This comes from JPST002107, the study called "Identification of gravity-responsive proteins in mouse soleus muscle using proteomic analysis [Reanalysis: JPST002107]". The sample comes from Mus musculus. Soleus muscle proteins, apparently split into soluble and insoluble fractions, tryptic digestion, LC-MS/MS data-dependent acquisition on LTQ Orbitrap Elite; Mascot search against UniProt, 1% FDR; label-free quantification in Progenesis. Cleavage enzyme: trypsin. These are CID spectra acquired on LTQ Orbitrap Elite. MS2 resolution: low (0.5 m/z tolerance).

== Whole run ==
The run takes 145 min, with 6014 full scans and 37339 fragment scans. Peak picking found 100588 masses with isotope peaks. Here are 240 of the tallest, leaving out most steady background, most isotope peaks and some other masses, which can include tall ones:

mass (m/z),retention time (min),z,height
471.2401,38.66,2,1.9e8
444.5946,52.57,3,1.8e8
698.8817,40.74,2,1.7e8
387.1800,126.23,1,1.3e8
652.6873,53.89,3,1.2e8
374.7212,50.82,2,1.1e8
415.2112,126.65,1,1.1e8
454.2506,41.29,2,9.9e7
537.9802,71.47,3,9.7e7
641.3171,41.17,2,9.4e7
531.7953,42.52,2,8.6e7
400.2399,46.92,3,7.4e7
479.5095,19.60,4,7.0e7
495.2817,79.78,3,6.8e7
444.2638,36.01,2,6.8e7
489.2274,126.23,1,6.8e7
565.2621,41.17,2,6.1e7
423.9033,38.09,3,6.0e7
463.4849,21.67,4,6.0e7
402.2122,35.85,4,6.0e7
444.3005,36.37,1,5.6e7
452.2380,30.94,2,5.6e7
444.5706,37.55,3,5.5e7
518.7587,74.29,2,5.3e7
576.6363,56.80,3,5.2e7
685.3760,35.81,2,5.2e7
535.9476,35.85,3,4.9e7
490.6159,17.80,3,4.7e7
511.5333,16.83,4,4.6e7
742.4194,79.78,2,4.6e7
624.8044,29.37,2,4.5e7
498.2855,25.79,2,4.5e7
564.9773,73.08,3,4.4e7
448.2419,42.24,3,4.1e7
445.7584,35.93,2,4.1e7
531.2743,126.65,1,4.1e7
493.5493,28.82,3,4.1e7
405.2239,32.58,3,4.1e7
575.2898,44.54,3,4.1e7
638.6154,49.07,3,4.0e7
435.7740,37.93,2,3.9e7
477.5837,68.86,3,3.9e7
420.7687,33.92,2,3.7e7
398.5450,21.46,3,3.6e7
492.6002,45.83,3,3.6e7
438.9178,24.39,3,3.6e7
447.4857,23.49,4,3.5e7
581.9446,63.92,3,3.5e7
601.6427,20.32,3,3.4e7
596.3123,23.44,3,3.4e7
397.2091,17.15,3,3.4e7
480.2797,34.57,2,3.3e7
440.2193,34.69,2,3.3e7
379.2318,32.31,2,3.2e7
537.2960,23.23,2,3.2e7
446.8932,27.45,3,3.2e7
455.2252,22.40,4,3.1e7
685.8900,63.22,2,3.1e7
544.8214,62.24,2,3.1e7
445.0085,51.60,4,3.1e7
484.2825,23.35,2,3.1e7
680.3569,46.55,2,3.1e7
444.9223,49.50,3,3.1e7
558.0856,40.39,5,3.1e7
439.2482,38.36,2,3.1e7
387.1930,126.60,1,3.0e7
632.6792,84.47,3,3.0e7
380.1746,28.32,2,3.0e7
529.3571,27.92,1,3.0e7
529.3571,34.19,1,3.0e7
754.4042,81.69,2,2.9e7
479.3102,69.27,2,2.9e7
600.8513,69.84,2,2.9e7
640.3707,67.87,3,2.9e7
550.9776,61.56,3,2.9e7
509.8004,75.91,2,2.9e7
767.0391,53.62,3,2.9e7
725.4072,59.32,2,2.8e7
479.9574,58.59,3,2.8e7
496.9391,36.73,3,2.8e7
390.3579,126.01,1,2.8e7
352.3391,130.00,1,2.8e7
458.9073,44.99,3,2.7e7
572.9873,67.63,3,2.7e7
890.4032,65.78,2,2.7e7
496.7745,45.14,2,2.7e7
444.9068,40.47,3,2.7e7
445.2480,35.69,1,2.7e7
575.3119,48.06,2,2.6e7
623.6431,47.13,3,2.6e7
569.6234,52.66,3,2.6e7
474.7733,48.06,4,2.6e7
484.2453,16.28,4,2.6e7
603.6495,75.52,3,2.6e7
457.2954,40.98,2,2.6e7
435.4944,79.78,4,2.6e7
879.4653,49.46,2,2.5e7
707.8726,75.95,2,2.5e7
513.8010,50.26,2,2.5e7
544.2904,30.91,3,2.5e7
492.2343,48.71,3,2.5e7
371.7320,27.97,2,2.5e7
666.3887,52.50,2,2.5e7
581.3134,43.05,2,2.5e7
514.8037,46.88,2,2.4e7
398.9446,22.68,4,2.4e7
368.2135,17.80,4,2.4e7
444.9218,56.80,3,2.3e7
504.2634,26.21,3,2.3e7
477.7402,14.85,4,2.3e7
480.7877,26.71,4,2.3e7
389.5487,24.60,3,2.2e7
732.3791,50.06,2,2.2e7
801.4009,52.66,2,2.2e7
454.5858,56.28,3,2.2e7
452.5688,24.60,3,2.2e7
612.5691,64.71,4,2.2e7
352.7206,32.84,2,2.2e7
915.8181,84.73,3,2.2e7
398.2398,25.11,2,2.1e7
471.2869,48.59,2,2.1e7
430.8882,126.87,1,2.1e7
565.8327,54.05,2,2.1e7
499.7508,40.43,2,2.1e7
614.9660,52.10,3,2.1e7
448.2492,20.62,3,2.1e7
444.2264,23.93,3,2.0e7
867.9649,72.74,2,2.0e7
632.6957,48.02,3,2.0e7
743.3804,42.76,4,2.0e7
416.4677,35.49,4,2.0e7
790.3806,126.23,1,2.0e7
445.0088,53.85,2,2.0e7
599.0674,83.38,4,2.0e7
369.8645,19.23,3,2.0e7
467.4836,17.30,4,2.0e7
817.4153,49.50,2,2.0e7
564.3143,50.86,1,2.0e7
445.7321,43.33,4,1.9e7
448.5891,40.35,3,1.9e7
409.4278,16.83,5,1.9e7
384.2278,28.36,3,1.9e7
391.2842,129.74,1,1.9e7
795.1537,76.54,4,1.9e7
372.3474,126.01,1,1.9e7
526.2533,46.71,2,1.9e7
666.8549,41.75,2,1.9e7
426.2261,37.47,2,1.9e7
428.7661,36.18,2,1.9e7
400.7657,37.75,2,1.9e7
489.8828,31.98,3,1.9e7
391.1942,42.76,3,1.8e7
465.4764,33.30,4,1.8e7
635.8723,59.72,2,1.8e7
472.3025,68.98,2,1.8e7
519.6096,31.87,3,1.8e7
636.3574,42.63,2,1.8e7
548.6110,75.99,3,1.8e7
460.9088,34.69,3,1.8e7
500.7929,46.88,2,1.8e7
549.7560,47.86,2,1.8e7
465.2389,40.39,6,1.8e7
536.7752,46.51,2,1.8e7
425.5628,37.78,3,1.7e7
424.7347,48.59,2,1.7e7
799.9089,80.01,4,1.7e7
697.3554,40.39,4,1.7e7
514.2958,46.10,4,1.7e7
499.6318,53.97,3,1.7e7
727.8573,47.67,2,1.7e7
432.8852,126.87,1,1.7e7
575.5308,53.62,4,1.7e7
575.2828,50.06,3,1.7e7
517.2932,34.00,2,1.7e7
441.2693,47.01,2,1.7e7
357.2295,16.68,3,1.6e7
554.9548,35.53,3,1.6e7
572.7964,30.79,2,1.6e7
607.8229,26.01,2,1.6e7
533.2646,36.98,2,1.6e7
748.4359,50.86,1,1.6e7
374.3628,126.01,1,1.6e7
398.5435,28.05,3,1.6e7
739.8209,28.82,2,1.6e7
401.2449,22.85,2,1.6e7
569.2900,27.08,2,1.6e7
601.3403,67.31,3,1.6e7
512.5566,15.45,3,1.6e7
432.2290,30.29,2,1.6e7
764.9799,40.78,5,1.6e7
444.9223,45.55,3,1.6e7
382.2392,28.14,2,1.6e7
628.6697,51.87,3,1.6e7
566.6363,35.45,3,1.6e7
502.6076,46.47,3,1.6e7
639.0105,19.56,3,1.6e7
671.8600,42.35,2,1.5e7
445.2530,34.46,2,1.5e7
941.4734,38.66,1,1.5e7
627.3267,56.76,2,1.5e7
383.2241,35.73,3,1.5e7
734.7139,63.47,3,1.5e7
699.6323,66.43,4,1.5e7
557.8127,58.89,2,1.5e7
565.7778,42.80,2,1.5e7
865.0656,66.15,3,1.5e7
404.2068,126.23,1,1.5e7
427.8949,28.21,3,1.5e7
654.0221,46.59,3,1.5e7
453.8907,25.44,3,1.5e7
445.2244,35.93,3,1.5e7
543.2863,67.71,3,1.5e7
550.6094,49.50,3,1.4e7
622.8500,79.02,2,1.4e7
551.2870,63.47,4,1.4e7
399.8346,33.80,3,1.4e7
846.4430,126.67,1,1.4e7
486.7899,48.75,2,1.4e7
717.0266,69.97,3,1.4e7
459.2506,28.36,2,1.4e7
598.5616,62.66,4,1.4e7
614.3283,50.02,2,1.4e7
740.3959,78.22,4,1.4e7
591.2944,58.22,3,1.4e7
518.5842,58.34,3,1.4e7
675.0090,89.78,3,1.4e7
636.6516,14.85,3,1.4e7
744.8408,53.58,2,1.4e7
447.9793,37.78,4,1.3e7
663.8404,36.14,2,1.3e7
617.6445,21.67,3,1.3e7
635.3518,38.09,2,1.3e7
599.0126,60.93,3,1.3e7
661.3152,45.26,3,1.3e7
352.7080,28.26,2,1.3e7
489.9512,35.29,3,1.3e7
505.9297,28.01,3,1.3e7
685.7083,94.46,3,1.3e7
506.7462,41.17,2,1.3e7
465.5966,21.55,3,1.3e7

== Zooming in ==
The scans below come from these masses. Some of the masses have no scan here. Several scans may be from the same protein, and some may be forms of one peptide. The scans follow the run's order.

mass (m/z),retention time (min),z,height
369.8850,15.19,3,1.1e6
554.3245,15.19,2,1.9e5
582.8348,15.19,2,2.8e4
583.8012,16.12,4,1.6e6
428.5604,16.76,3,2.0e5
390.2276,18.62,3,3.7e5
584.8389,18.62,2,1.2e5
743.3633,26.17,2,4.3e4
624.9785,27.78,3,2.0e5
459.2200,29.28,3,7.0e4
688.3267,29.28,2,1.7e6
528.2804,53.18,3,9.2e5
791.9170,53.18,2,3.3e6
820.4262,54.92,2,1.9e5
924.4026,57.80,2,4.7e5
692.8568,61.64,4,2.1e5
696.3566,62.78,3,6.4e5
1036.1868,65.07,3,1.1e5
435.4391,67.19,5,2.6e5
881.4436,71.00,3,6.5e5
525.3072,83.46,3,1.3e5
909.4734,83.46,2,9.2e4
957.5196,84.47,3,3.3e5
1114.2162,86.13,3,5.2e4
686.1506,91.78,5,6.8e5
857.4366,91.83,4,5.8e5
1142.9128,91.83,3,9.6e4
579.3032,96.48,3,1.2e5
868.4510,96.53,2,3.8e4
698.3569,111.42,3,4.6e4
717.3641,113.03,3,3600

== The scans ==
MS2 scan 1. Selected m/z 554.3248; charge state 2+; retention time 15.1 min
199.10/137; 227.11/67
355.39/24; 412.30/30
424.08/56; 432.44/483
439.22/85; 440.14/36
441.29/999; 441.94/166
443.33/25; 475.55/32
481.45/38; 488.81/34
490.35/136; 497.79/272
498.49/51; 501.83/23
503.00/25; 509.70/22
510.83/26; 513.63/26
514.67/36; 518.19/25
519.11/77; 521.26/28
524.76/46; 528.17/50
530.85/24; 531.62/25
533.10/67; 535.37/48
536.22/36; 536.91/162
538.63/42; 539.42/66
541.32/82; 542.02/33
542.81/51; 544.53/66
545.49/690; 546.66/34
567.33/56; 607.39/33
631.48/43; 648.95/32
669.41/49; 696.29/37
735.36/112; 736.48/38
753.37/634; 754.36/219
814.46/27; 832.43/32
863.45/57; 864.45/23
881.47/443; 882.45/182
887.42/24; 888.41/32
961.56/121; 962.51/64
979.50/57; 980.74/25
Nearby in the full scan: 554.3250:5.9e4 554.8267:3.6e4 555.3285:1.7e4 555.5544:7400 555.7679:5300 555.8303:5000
Candidates, best first: {"LIKGEKYEK": "firm, 99%"}
From: Succinyl-CoA:3-ketoacid coenzyme A transferase 1, mitochondrial (Oxct1, Q9D0K2)
Annotation:
  439.22 y3
  567.33 y4
  696.29 y5
  753.37 y6
  881.47 y7
  441.29 y7²⁺
  497.79 y8²⁺
  227.11 b2
  355.39 b3
  412.30 b4
  541.32 b5
  669.41 b6
  832.43 b7
  961.56 b8
  735.36 y6-H2O
  863.45 y7-H2O
  432.44 y7-H2O²⁺
  814.46 b7-H2O
  199.10 a2
  545.49 parent-H2O²⁺
  736.48 y6-H2O 13C
  754.36 y6 13C
  882.45 y7 13C
  962.51 b8 13C

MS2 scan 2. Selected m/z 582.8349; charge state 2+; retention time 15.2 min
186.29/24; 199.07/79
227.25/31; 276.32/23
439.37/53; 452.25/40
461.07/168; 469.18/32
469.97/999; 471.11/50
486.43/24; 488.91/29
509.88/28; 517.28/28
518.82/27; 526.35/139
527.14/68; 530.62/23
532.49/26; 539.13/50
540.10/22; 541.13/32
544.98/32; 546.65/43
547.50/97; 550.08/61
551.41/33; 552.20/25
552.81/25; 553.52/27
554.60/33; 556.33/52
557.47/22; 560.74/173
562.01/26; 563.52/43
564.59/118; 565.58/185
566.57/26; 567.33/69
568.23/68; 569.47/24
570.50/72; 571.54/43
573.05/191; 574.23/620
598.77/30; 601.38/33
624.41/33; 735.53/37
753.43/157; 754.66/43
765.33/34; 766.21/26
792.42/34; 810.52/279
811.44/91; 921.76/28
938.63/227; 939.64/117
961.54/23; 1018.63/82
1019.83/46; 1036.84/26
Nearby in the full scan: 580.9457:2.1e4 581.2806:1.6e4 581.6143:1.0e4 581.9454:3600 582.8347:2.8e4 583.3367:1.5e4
Candidates, best first: {"LIK(cam)GEKYEK": "speculative, 35%", "LIKGEK(cam)YEK": "speculative, 20%", "LIKGE(cam)KYEK": "speculative, 15%", "another sequence or form": "speculative, 30%"}
From: Succinyl-CoA:3-ketoacid coenzyme A transferase 1, mitochondrial (Oxct1, Q9D0K2), if the peptide is right
Annotation (top candidate):
  276.32 y2
  439.37 y3
  567.33 y4
  753.43 y6
  938.63 y7
  469.97 y7²⁺
  526.35 y8²⁺
  227.25 b2
  1018.63 b8
  735.53 y6-H2O
  461.07 y7-H2O²⁺
  452.25 b4-NH3
  574.23 parent-H2O²⁺
  939.64 y7 13C
  1019.83 b8 13C

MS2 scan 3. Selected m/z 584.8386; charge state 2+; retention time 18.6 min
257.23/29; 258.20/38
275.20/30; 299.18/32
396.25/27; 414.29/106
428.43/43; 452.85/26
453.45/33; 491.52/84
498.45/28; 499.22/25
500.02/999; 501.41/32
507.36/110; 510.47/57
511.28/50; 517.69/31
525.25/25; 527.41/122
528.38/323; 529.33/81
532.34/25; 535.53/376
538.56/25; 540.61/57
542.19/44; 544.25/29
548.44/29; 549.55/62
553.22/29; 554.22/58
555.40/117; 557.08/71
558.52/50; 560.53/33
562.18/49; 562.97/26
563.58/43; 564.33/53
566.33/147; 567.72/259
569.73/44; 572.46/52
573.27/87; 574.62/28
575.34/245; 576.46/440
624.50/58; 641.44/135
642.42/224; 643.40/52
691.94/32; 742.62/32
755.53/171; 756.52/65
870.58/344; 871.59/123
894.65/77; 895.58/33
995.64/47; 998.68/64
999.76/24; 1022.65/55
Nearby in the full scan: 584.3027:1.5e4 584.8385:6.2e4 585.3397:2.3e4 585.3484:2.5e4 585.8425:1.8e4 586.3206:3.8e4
Candidates, best first: {"VAKDLNPGVQK": "firm, 99%"}
From: LIM and cysteine-rich domains protein 1 (Lmcd1, Q8VEE1)
Annotation:
  275.20 y2
  528.38 y5
  642.42 y6
  755.53 y7
  870.58 y8
  998.68 y9
  500.02 y9²⁺
  535.53 y10²⁺
  414.29 b4
  527.41 b5
  641.44 b6
  894.65 b9
  1022.65 b10
  257.23 y2-H2O
  258.20 y2-NH3
  396.25 b4-H2O
  529.33 y5 13C
  643.40 y6 13C
  756.52 y7 13C
  871.59 y8 13C
  895.58 b9 13C
  999.76 y9 13C

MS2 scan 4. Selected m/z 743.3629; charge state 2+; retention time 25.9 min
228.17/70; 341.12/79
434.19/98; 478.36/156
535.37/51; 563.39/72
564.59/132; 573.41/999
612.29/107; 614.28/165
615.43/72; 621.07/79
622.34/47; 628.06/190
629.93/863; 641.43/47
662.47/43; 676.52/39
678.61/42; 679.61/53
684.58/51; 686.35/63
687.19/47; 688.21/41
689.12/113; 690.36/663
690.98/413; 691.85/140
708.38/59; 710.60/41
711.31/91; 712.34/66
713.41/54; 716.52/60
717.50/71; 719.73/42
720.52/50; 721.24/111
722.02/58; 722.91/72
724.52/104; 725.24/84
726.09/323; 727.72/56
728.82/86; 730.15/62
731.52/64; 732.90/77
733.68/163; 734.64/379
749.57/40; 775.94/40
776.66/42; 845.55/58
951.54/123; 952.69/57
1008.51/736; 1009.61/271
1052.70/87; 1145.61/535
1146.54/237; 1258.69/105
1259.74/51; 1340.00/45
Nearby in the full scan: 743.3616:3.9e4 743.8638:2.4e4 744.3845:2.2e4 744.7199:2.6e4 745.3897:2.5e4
Candidates, best first: {"NIIHGSDSVESAEK": "firm, 99%"}
From: Nucleoside diphosphate kinase B (Nme2, Q01768)
Annotation:
  434.19 y4
  563.39 y5
  662.47 y6
  749.57 y7
  951.54 y9
  1008.51 y10
  1145.61 y11
  573.41 y11²⁺
  1258.69 y12
  629.93 y12²⁺
  686.35 y13²⁺
  228.17 b2
  478.36 b4
  535.37 b5
  622.34 b6
  1052.70 b10
  731.52 y7-H2O
  720.52 b7-NH3
  734.64 parent-H2O²⁺
  952.69 y9 13C
  1009.61 y10 13C
  1146.54 y11 13C
  1259.74 y12 13C

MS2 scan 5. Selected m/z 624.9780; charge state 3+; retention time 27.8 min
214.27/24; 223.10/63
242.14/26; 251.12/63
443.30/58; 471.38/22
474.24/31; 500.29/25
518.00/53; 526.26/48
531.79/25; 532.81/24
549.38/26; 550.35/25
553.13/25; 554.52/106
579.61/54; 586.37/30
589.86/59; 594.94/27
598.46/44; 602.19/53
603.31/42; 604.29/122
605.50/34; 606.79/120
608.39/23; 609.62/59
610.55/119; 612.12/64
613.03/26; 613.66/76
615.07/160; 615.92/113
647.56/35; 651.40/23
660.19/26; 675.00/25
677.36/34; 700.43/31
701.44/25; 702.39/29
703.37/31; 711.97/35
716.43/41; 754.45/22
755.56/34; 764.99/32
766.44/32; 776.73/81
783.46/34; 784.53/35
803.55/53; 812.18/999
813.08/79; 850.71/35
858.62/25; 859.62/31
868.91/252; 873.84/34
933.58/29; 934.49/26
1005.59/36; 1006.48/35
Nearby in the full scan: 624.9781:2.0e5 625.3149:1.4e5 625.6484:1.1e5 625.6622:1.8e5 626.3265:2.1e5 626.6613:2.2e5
Candidates, best first: {"HIAEEADRK(cam)YEEVAR": "tentative, 60%", "HIAEEAD(cam)RKYEEVAR": "speculative, 10%", "another sequence or form": "speculative, 30%"}
From: Tropomyosin alpha-3 chain (Tpm3, P21107), if the peptide is right
Annotation (top candidate):
  474.24 y4
  711.97 y11²⁺
  776.73 y12²⁺
  812.18 y13²⁺
  868.91 y14²⁺
  251.12 b2
  651.40 b6
  554.52 y8²⁺ or b9²⁺

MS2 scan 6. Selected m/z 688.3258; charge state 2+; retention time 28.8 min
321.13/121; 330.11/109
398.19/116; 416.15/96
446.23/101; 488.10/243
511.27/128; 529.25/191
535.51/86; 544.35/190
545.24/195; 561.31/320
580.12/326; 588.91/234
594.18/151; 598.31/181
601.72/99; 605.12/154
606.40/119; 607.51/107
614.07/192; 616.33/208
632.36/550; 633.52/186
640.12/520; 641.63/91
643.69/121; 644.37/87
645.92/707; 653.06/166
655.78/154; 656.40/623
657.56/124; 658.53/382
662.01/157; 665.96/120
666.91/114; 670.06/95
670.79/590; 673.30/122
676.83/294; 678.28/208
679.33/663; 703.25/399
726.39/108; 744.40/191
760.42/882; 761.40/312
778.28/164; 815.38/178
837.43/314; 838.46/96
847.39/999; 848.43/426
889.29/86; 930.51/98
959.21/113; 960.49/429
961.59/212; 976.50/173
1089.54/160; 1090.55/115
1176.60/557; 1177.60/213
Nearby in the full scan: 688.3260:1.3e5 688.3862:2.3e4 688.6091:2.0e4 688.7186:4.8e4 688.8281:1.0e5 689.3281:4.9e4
Candidates, best first: {"AQSELSGAADEAAR": "firm, 99%"}
From: ATP synthase F(1) complex subunit delta, mitochondrial (Atp5f1d, Q9D3D9)
Annotation:
  446.23 y4
  561.31 y5
  632.36 y6
  703.25 y7
  760.42 y8
  847.39 y9
  960.49 y10
  1089.54 y11
  1176.60 y12
  588.91 y12²⁺
  653.06 y13²⁺
  416.15 b4
  529.25 b5
  616.33 b6
  673.30 b7
  744.40 b8
  815.38 b9
  930.51 b10
  398.19 b4-H2O
  511.27 b5-H2O
  598.31 b6-H2O
  726.39 b8-H2O
  679.33 parent-H2O²⁺
  633.52 y6 13C
  761.40 y8 13C
  848.43 y9 13C
  961.59 y10 13C
  1090.55 y11 13C
  1177.60 y12 13C

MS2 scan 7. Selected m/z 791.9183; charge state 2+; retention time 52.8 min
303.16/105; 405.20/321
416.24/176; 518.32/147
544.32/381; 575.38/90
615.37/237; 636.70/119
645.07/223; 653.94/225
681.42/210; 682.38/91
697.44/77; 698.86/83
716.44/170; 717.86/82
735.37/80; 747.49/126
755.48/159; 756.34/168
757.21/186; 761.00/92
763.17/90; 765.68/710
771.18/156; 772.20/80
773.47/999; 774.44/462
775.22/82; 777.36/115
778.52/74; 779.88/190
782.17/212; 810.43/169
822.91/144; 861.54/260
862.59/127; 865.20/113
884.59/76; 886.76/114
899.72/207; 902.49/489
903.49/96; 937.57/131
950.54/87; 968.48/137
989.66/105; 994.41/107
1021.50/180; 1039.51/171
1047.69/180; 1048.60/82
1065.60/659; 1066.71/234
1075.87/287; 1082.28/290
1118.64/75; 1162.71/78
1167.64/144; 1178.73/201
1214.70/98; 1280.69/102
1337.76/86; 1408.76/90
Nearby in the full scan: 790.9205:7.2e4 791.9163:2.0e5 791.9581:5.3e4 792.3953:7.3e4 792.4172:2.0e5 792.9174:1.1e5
Candidates, best first: {"IYQIYEGTAQIQR": "firm, 99%"}
From: Medium-chain specific acyl-CoA dehydrogenase, mitochondrial (Acadm, P45952)
Annotation:
  303.16 y2
  416.24 y3
  544.32 y4
  615.37 y5
  716.44 y6
  773.47 y7
  902.49 y8
  1065.60 y9
  1178.73 y10
  653.94 y11²⁺
  735.37 y12²⁺
  405.20 b3
  518.32 b4
  681.42 b5
  810.43 b6
  968.48 b8
  1039.51 b9
  1167.64 b10
  1280.69 b11
  1408.76 b12
  755.48 y7-H2O
  884.59 y8-H2O
  950.54 b8-H2O
  1021.50 b9-H2O
  682.38 b5 13C
  774.44 y7 13C
  903.49 y8 13C
  1066.71 y9 13C

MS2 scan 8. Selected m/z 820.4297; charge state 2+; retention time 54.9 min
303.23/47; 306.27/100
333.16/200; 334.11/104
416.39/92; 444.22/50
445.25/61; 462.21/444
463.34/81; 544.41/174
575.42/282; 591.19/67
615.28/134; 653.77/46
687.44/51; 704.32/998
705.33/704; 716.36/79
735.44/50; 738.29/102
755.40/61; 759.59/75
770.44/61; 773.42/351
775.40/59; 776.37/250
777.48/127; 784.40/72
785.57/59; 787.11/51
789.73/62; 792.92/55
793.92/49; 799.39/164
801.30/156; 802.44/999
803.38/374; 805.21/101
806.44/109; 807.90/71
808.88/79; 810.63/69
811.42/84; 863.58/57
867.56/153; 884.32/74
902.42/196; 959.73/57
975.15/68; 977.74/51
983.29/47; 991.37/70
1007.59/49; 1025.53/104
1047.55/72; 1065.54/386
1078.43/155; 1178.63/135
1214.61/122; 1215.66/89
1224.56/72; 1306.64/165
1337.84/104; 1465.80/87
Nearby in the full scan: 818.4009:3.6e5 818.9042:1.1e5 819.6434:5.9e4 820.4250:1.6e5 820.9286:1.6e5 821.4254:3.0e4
Against scan 7, this peptide measures about 57.02 Da heavier. The peaks in common include scan 7's y5, y6, y7, y8, y9, y10, y11²⁺ and y12²⁺. Moved by the same mass: scan 7's b3 to 462.21, b4 to 575.42, b5 to 738.29, b6 to 867.56, b8 to 1025.53.
Candidates, best first: {"(cam)-IYQIYEGTAQIQR": "good, 85%", "another sequence or form": "speculative, 15%"}
From: Medium-chain specific acyl-CoA dehydrogenase, mitochondrial (Acadm, P45952)
Annotation:
  303.23 y2
  416.39 y3
  544.41 y4
  615.28 y5
  716.36 y6
  773.42 y7
  902.42 y8
  1065.54 y9
  1178.63 y10
  1306.64 y11
  653.77 y11²⁺
  735.44 y12²⁺
  462.21 b3
  575.42 b4
  738.29 b5
  867.56 b6
  1025.53 b8
  1224.56 b10
  1337.84 b11
  1465.80 b12
  755.40 y7-H2O
  1047.55 y9-H2O
  444.22 b3-H2O
  445.25 b3-NH3
  1007.59 b8-H2O
  1078.43 b9-H2O
  306.27 a2
  811.42 parent-H2O²⁺
  463.34 b3 13C

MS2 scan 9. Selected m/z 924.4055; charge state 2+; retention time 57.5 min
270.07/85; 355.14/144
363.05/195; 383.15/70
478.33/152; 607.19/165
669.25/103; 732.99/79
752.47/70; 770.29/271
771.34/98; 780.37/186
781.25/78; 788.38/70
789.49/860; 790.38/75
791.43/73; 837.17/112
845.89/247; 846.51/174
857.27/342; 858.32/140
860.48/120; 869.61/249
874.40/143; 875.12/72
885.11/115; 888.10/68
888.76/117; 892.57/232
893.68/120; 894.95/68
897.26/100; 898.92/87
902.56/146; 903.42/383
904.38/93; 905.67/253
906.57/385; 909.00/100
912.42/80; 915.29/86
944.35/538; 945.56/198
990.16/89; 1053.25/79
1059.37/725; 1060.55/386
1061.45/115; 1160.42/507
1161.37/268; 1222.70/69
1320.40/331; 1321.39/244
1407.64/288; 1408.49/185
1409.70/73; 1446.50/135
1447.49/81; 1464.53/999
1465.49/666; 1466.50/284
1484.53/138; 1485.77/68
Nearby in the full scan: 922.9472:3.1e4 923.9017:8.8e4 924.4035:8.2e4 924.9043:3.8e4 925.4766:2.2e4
Candidates, best first: none found

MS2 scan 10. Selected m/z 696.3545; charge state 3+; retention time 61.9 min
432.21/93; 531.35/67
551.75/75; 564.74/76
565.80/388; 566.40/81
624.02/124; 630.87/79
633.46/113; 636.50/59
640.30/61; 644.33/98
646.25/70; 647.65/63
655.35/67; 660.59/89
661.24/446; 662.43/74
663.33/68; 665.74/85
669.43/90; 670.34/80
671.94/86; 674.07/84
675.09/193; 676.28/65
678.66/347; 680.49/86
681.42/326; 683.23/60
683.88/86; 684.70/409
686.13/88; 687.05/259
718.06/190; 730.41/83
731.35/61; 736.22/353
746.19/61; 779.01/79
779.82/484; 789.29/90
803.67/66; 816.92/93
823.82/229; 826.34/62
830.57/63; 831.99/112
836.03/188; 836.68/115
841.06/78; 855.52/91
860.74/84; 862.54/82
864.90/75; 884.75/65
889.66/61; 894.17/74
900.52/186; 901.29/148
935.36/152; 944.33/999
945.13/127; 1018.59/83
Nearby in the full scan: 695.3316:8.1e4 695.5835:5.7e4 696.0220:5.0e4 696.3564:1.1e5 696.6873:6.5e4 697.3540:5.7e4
Candidates, best first: {"AQSELSGAADEAARAEIQ(deam)IR": "fair, 70%", "AQSELSGAADEAARAEIQIR with an M+1 precursor": "speculative, 10%", "AQ(deam)SELSGAADEAARAEIQIR": "speculative, 5%", "another sequence or form": "speculative, 15%"}
From: ATP synthase F(1) complex subunit delta, mitochondrial (Atp5f1d, Q9D3D9)
Annotation (top candidate):
  730.41 y6
  736.22 y14²⁺
  836.68 y16²⁺
  944.33 y18²⁺
  565.80 b12²⁺
  836.03 b17²⁺
  900.52 b18²⁺
  655.35 b7-H2O
  779.82 y15²⁺ or b16²⁺

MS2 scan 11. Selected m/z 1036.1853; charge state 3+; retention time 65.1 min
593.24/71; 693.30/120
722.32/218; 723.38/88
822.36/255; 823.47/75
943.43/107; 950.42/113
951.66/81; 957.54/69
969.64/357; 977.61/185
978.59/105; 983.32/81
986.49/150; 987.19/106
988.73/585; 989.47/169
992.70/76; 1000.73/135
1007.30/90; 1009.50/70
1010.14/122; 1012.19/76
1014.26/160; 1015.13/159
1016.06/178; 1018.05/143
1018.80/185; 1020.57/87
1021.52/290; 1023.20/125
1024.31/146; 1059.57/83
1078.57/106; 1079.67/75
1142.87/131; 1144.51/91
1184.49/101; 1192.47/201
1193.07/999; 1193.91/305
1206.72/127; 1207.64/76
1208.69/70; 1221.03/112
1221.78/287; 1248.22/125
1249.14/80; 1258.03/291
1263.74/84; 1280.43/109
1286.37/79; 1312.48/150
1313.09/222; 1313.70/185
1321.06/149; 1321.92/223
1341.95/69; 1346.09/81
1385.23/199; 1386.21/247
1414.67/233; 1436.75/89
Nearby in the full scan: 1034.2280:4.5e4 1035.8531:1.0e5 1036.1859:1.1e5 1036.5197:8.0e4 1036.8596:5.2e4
Candidates, best first: {"AAHK(cm)QEPGLGFSFELTEQQKEFQATAR": "speculative, 30%", "another sequence or form": "fair, 70%"}
From: Medium-chain specific acyl-CoA dehydrogenase, mitochondrial (Acadm, P45952), if the peptide is right
Annotation:
  693.30 y6
  822.36 y7
  950.42 y8
  1078.57 y9
  1206.72 y10
  1436.75 y12
  1144.51 y20²⁺
  1193.07 y21²⁺
  1321.06 y23²⁺
  1414.67 y24²⁺
  943.43 y24³⁺
  988.73 y25³⁺
  823.47 y7 13C
  1079.67 y9 13C

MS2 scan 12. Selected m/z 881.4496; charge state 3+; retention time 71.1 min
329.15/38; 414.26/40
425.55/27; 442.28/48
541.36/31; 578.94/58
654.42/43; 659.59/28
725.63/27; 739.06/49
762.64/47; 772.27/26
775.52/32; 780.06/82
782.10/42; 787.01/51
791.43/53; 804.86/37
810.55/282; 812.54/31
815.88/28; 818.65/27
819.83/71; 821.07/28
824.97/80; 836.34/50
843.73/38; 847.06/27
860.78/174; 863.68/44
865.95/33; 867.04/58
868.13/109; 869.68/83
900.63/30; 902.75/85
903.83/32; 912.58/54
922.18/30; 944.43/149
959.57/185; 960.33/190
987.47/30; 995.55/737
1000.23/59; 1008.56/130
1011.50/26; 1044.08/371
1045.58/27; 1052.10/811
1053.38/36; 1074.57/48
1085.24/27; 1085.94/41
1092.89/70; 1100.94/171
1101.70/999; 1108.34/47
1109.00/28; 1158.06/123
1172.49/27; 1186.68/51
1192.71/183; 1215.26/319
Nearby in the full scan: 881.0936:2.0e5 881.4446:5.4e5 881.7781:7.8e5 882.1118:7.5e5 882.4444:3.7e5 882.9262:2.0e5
Candidates, best first: {"ANLEKAQSELSGAADEAARAEIQ(deam)IR": "fair, 75%", "DVGGIVLANAC(cam)GPC(cam)IGQWDRKDIK": "speculative, 5%", "another sequence or form": "speculative, 20%"}
From: ATP synthase F(1) complex subunit delta, mitochondrial (Atp5f1d, Q9D3D9), if the peptide is right
Annotation (top candidate):
  780.06 y15²⁺
  944.43 y18²⁺
  1008.56 y19²⁺
  1044.08 y20²⁺

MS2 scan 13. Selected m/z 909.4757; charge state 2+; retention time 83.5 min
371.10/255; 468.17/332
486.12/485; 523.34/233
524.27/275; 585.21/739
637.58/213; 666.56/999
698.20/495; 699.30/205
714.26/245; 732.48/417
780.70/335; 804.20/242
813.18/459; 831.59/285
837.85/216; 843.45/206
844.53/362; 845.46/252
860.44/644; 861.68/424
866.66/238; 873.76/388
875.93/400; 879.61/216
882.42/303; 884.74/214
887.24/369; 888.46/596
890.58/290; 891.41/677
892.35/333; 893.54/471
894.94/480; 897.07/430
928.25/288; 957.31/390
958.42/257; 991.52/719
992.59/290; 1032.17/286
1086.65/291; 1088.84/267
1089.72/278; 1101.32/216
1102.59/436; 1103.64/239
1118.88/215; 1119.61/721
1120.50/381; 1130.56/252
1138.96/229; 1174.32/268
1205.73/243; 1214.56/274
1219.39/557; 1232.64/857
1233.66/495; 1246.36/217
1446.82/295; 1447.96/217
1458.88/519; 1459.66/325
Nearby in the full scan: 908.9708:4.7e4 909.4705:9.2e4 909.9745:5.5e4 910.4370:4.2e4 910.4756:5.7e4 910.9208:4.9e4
Candidates, best first: {"(carb)-SGALDVLQMKEEDVLK": "good, 85%", "another sequence or form": "speculative, 15%"}
From: Small ribosomal subunit protein uS2 (Rpsa, P14206)
Annotation:
  732.48 y6
  860.44 y7
  991.52 y8
  1119.61 y9
  1232.64 y10
  666.56 y11²⁺
  1446.82 y12
  780.70 y13²⁺
  844.53 y15²⁺
  1086.65 b10
  843.45 y7-NH3
  1214.56 y10-H2O
  992.59 y8 13C
  1120.50 y9 13C
  1233.66 y10 13C
  1447.96 y12 13C

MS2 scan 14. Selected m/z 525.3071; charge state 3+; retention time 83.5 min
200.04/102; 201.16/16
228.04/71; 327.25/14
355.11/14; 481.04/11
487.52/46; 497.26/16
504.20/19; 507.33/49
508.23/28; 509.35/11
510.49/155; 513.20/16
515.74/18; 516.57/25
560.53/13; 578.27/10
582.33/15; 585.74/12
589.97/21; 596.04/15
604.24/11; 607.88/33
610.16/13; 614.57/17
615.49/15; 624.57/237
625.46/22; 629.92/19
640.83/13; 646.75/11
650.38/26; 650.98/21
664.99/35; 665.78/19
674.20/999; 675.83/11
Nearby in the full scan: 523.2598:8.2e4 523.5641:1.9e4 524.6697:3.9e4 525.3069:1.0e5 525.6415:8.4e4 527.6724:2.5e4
Candidates, best first: {"(cam)-GLVGEIIKRFEQK": "fair, 65%", "another sequence or form": "speculative, 35%"}
From: Nucleoside diphosphate kinase B (Nme2, Q01768) (or a close relative), if the peptide is right
Annotation:
  624.57 y10²⁺
  674.20 y11²⁺
  487.52 y12³⁺
  228.04 b2
  650.38 b11²⁺
  664.99 y11-H2O²⁺
  200.04 a2

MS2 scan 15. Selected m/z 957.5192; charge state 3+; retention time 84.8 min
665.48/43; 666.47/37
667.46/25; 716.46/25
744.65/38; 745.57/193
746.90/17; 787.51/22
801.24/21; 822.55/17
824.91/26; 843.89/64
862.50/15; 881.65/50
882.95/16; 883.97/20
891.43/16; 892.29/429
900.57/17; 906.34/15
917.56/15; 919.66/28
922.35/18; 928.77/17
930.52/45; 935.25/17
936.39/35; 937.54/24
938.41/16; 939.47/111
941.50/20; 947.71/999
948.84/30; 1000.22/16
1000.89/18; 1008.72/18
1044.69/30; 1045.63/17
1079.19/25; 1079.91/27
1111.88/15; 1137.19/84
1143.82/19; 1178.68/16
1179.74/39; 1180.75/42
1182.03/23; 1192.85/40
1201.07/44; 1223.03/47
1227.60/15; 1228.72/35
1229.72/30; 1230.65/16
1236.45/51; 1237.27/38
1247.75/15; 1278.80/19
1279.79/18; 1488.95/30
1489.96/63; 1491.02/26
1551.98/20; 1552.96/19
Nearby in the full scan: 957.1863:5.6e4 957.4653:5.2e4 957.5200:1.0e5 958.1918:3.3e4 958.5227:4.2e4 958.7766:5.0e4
Candidates, best first: {"DLGLAQDSATSTKTPILLGSLAHQIYR with an M+1 precursor": "fair, 75%", "another sequence or form": "speculative, 25%"}
From: 3-hydroxyisobutyrate dehydrogenase, mitochondrial (Hibadh, Q99L13), if the peptide is right
Annotation:
  716.46 y5
  787.51 y6
  1044.69 y9
  1079.19 y20²⁺
  1236.45 y23²⁺
  1045.63 y9 13C

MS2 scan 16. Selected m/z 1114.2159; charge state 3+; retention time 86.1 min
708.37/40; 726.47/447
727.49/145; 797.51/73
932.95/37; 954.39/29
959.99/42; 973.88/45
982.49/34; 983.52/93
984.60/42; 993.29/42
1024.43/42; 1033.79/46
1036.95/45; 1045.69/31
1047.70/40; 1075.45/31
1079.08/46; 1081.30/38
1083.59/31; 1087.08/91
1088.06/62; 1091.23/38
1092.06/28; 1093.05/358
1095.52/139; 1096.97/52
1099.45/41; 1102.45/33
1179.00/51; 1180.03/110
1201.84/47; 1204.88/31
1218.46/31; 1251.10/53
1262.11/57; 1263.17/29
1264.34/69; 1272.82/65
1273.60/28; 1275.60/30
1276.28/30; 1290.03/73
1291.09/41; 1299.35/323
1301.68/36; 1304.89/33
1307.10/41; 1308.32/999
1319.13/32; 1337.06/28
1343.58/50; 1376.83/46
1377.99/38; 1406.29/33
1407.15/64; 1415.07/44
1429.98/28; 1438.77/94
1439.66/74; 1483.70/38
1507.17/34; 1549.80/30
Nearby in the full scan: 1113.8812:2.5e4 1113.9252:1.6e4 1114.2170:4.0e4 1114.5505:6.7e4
Candidates, best first: {"M(ox)IMTNPIATGKDPTFDTITYEWAPPGVTQK with an M+1 precursor": "tentative, 60%", "M(ox)IMTN(deam)PIATGKDPTFDTITYEWAPPGVTQK": "speculative, 15%", "MIM(ox)TN(deam)PIATGKDPTFDTITYEWAPPGVTQK": "speculative, 10%", "another sequence or form": "speculative, 15%"}
From: LIM and cysteine-rich domains protein 1 (Lmcd1, Q8VEE1)
Annotation (top candidate):
  726.47 y7
  797.51 y8
  983.52 y9
  1275.60 y11
  1376.83 y12
  1083.59 y19²⁺
  1095.52 y10-NH3
  727.49 y7 13C
  984.60 y9 13C
  1377.99 y12 13C

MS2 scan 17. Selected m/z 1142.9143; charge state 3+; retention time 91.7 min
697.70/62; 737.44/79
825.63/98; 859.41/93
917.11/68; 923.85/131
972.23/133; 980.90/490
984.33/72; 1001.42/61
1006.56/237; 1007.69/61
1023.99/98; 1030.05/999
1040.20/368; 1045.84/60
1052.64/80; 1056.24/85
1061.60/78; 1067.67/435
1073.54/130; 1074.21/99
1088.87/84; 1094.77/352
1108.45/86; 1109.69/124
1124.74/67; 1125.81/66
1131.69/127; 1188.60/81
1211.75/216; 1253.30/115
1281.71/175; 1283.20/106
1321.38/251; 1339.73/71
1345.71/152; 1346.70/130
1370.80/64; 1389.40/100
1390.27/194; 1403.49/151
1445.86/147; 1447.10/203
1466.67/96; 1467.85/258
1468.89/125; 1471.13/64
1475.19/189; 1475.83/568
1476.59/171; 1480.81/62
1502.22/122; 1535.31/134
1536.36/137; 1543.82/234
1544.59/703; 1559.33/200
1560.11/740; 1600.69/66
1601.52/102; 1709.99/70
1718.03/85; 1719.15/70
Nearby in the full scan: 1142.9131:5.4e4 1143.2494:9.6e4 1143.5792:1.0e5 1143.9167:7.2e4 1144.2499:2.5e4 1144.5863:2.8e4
Against scan 4, the neutral mass is about 1941.01 Da heavier. Shared peaks include that scan's b10. Shifted by that mass, divided by the ion's charge: that scan's y11²⁺ to 1543.82 (y26²⁺ here), y12²⁺ to 1600.69 (y27²⁺ here).
Candidates, best first: {"NIIHGSDSVESAEKEIHLWFKPEELIDYK": "firm, 99%"}
From: Nucleoside diphosphate kinase B (Nme2, Q01768)
Annotation:
  1006.56 y8
  1281.71 y10
  1718.03 y13
  859.41 y13²⁺
  1188.60 y19²⁺
  1345.71 y22²⁺
  1403.49 y23²⁺
  1447.10 y24²⁺
  1475.19 y25²⁺
  1543.82 y26²⁺
  1600.69 y27²⁺
  1067.67 y27³⁺
  737.44 b7
  1052.64 b10
  1339.73 b13
  1709.99 b16
  1073.54 b19²⁺
  1502.22 b26²⁺
  1559.33 b27²⁺
  1040.20 b27³⁺
  980.90 y15²⁺ or b18²⁺
  1467.85 y11 or b14
  1007.69 y8 13C
  1719.15 y13 13C

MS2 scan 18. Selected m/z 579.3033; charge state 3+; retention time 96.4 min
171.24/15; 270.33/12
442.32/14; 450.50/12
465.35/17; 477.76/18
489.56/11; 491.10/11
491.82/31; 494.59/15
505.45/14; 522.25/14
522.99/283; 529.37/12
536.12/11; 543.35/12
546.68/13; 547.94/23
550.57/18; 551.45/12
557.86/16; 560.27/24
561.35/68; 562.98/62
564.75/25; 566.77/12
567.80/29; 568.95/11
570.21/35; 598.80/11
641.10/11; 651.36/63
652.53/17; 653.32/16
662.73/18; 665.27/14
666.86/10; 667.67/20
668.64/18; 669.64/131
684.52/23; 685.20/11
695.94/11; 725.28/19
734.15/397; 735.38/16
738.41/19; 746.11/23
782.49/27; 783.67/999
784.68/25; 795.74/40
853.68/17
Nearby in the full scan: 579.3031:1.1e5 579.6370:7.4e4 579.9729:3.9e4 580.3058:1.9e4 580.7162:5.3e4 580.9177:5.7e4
Candidates, best first: {"GLVENELKAMEEFVK": "firm, 99%"}
From: LIM and cysteine-rich domains protein 1 (Lmcd1, Q8VEE1)
Annotation:
  651.36 y5
  782.49 y6
  547.94 y9²⁺
  669.64 y11²⁺
  734.15 y12²⁺
  783.67 y13²⁺
  522.99 y13³⁺
  746.11 b13²⁺
  795.74 b14²⁺
  652.53 y5 13C

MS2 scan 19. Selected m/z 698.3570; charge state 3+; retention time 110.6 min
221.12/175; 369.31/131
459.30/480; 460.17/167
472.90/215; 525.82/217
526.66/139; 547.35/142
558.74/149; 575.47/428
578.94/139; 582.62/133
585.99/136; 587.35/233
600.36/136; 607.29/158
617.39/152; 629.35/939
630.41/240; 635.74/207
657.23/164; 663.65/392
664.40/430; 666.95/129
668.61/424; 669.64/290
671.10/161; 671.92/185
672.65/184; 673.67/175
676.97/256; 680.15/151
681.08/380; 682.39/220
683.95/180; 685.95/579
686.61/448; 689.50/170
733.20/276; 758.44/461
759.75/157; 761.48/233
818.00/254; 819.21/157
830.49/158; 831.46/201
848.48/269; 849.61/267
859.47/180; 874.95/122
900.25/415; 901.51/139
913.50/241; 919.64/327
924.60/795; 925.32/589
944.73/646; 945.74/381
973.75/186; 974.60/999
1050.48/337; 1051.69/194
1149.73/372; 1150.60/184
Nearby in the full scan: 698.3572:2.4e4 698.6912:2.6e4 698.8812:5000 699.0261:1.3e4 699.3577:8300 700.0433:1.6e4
Candidates, best first: {"YMNSGPVVAMVWEGLNVVK": "firm, 99%"}
From: Nucleoside diphosphate kinase B (Nme2, Q01768)
Annotation:
  459.30 y4
  629.35 y6
  758.44 y7
  944.73 y8
  472.90 y8²⁺
  900.25 y17²⁺
  848.48 b8
  919.64 b9
  1050.48 b10
  525.82 b10²⁺
  1149.73 b11
  575.47 b11²⁺
  668.61 b12²⁺
  733.20 b13²⁺
  761.48 b14²⁺
  818.00 b15²⁺
  874.95 b16²⁺
  924.60 b17²⁺
  830.49 b8-H2O
  831.46 b8-NH3
  901.51 b9-H2O
  460.17 y4 13C
  630.41 y6 13C
  945.74 y8 13C
  1150.60 b11 13C

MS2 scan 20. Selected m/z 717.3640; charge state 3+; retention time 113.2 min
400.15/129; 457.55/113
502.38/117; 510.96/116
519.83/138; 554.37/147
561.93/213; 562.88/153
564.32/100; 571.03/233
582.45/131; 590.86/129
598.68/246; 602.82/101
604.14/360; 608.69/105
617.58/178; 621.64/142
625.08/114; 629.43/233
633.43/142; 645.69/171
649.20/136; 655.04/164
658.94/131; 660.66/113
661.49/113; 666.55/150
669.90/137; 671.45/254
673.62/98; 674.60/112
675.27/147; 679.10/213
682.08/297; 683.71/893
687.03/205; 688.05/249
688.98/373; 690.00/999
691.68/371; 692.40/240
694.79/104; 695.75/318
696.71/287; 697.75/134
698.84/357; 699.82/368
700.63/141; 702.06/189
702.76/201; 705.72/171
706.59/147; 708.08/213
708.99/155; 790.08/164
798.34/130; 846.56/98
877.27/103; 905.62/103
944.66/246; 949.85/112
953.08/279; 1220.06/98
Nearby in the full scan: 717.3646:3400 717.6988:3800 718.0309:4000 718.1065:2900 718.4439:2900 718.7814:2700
Candidates, best first: {"(cam)-YMNSGPVVAMVWEGLNVVK": "speculative, 30%", "another sequence or form": "fair, 70%"}
From: Nucleoside diphosphate kinase B (Nme2, Q01768), if the peptide is right
Annotation:
  629.43 y6
  944.66 y8
  604.14 b11²⁺
  790.08 b14²⁺
  846.56 b15²⁺
  953.08 b17²⁺
  554.37 b10²⁺ or y5-H2O

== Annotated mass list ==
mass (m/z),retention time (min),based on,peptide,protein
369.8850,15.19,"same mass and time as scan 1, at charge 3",LIKGEKYEK,Oxct1
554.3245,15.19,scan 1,LIKGEKYEK,Oxct1
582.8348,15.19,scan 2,LIK(cam)GEKYEK (only a guess),"Oxct1, if the peptide is right"
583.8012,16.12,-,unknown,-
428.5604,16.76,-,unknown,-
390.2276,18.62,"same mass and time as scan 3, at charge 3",VAKDLNPGVQK,Lmcd1
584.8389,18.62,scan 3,VAKDLNPGVQK,Lmcd1
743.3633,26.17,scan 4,NIIHGSDSVESAEK,Nme2
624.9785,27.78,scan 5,HIAEEADRK(cam)YEEVAR (uncertain),"Tpm3, if the peptide is right"
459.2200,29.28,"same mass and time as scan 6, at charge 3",AQSELSGAADEAAR,Atp5f1d
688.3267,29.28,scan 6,AQSELSGAADEAAR,Atp5f1d
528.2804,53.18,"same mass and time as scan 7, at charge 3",IYQIYEGTAQIQR,Acadm
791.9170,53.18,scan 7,IYQIYEGTAQIQR,Acadm
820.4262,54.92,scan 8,(cam)-IYQIYEGTAQIQR,Acadm
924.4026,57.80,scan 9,unknown,-
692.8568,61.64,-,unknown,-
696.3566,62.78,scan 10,AQSELSGAADEAARAEIQ(deam)IR (modification uncertain),Atp5f1d
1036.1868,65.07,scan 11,AAHK(cm)QEPGLGFSFELTEQQKEFQATAR (only a guess),"Acadm, if the peptide is right"
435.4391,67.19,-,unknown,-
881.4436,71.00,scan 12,ANLEKAQSELSGAADEAARAEIQ(deam)IR (uncertain),"Atp5f1d, if the peptide is right"
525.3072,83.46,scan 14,(cam)-GLVGEIIKRFEQK (uncertain),"Nme2 (or a close relative), if the peptide is right"
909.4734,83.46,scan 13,(carb)-SGALDVLQMKEEDVLK,Rpsa
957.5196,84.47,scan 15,DLGLAQDSATSTKTPILLGSLAHQIYR with an M+1 precursor (uncertain),"Hibadh, if the peptide is right"
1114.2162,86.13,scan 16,M(ox)IMTNPIATGKDPTFDTITYEWAPPGVTQK with an M+1 precursor (modification uncertain),Lmcd1
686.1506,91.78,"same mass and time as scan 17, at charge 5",NIIHGSDSVESAEKEIHLWFKPEELIDYK,Nme2
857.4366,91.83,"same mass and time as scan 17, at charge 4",NIIHGSDSVESAEKEIHLWFKPEELIDYK,Nme2
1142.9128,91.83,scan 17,NIIHGSDSVESAEKEIHLWFKPEELIDYK,Nme2
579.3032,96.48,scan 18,GLVENELKAMEEFVK,Lmcd1
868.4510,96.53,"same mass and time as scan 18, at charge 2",GLVENELKAMEEFVK,Lmcd1
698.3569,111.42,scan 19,YMNSGPVVAMVWEGLNVVK,Nme2
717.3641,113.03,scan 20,(cam)-YMNSGPVVAMVWEGLNVVK (only a guess),"Nme2, if the peptide is right"

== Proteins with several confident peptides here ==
- Scans 3, 16 and 18: 3 peptides of LIM and cysteine-rich domains protein 1 (Lmcd1, Q8VEE1). These scans cover residues 4-14, 99-128 and 173-187 of its 365 residues.
- Scans 4, 17 and 19: 3 peptides of Nucleoside diphosphate kinase B (Nme2, Q01768). These scans cover residues 67-85 and 115-143 of its 152 residues. Scans 14 and 20 may belong here too.
- Scans 6 and 10: 2 peptides of ATP synthase F(1) complex subunit delta, mitochondrial (Atp5f1d, Q9D3D9). These scans cover residues 137-156 of its 168 residues. Scan 12 may belong here too.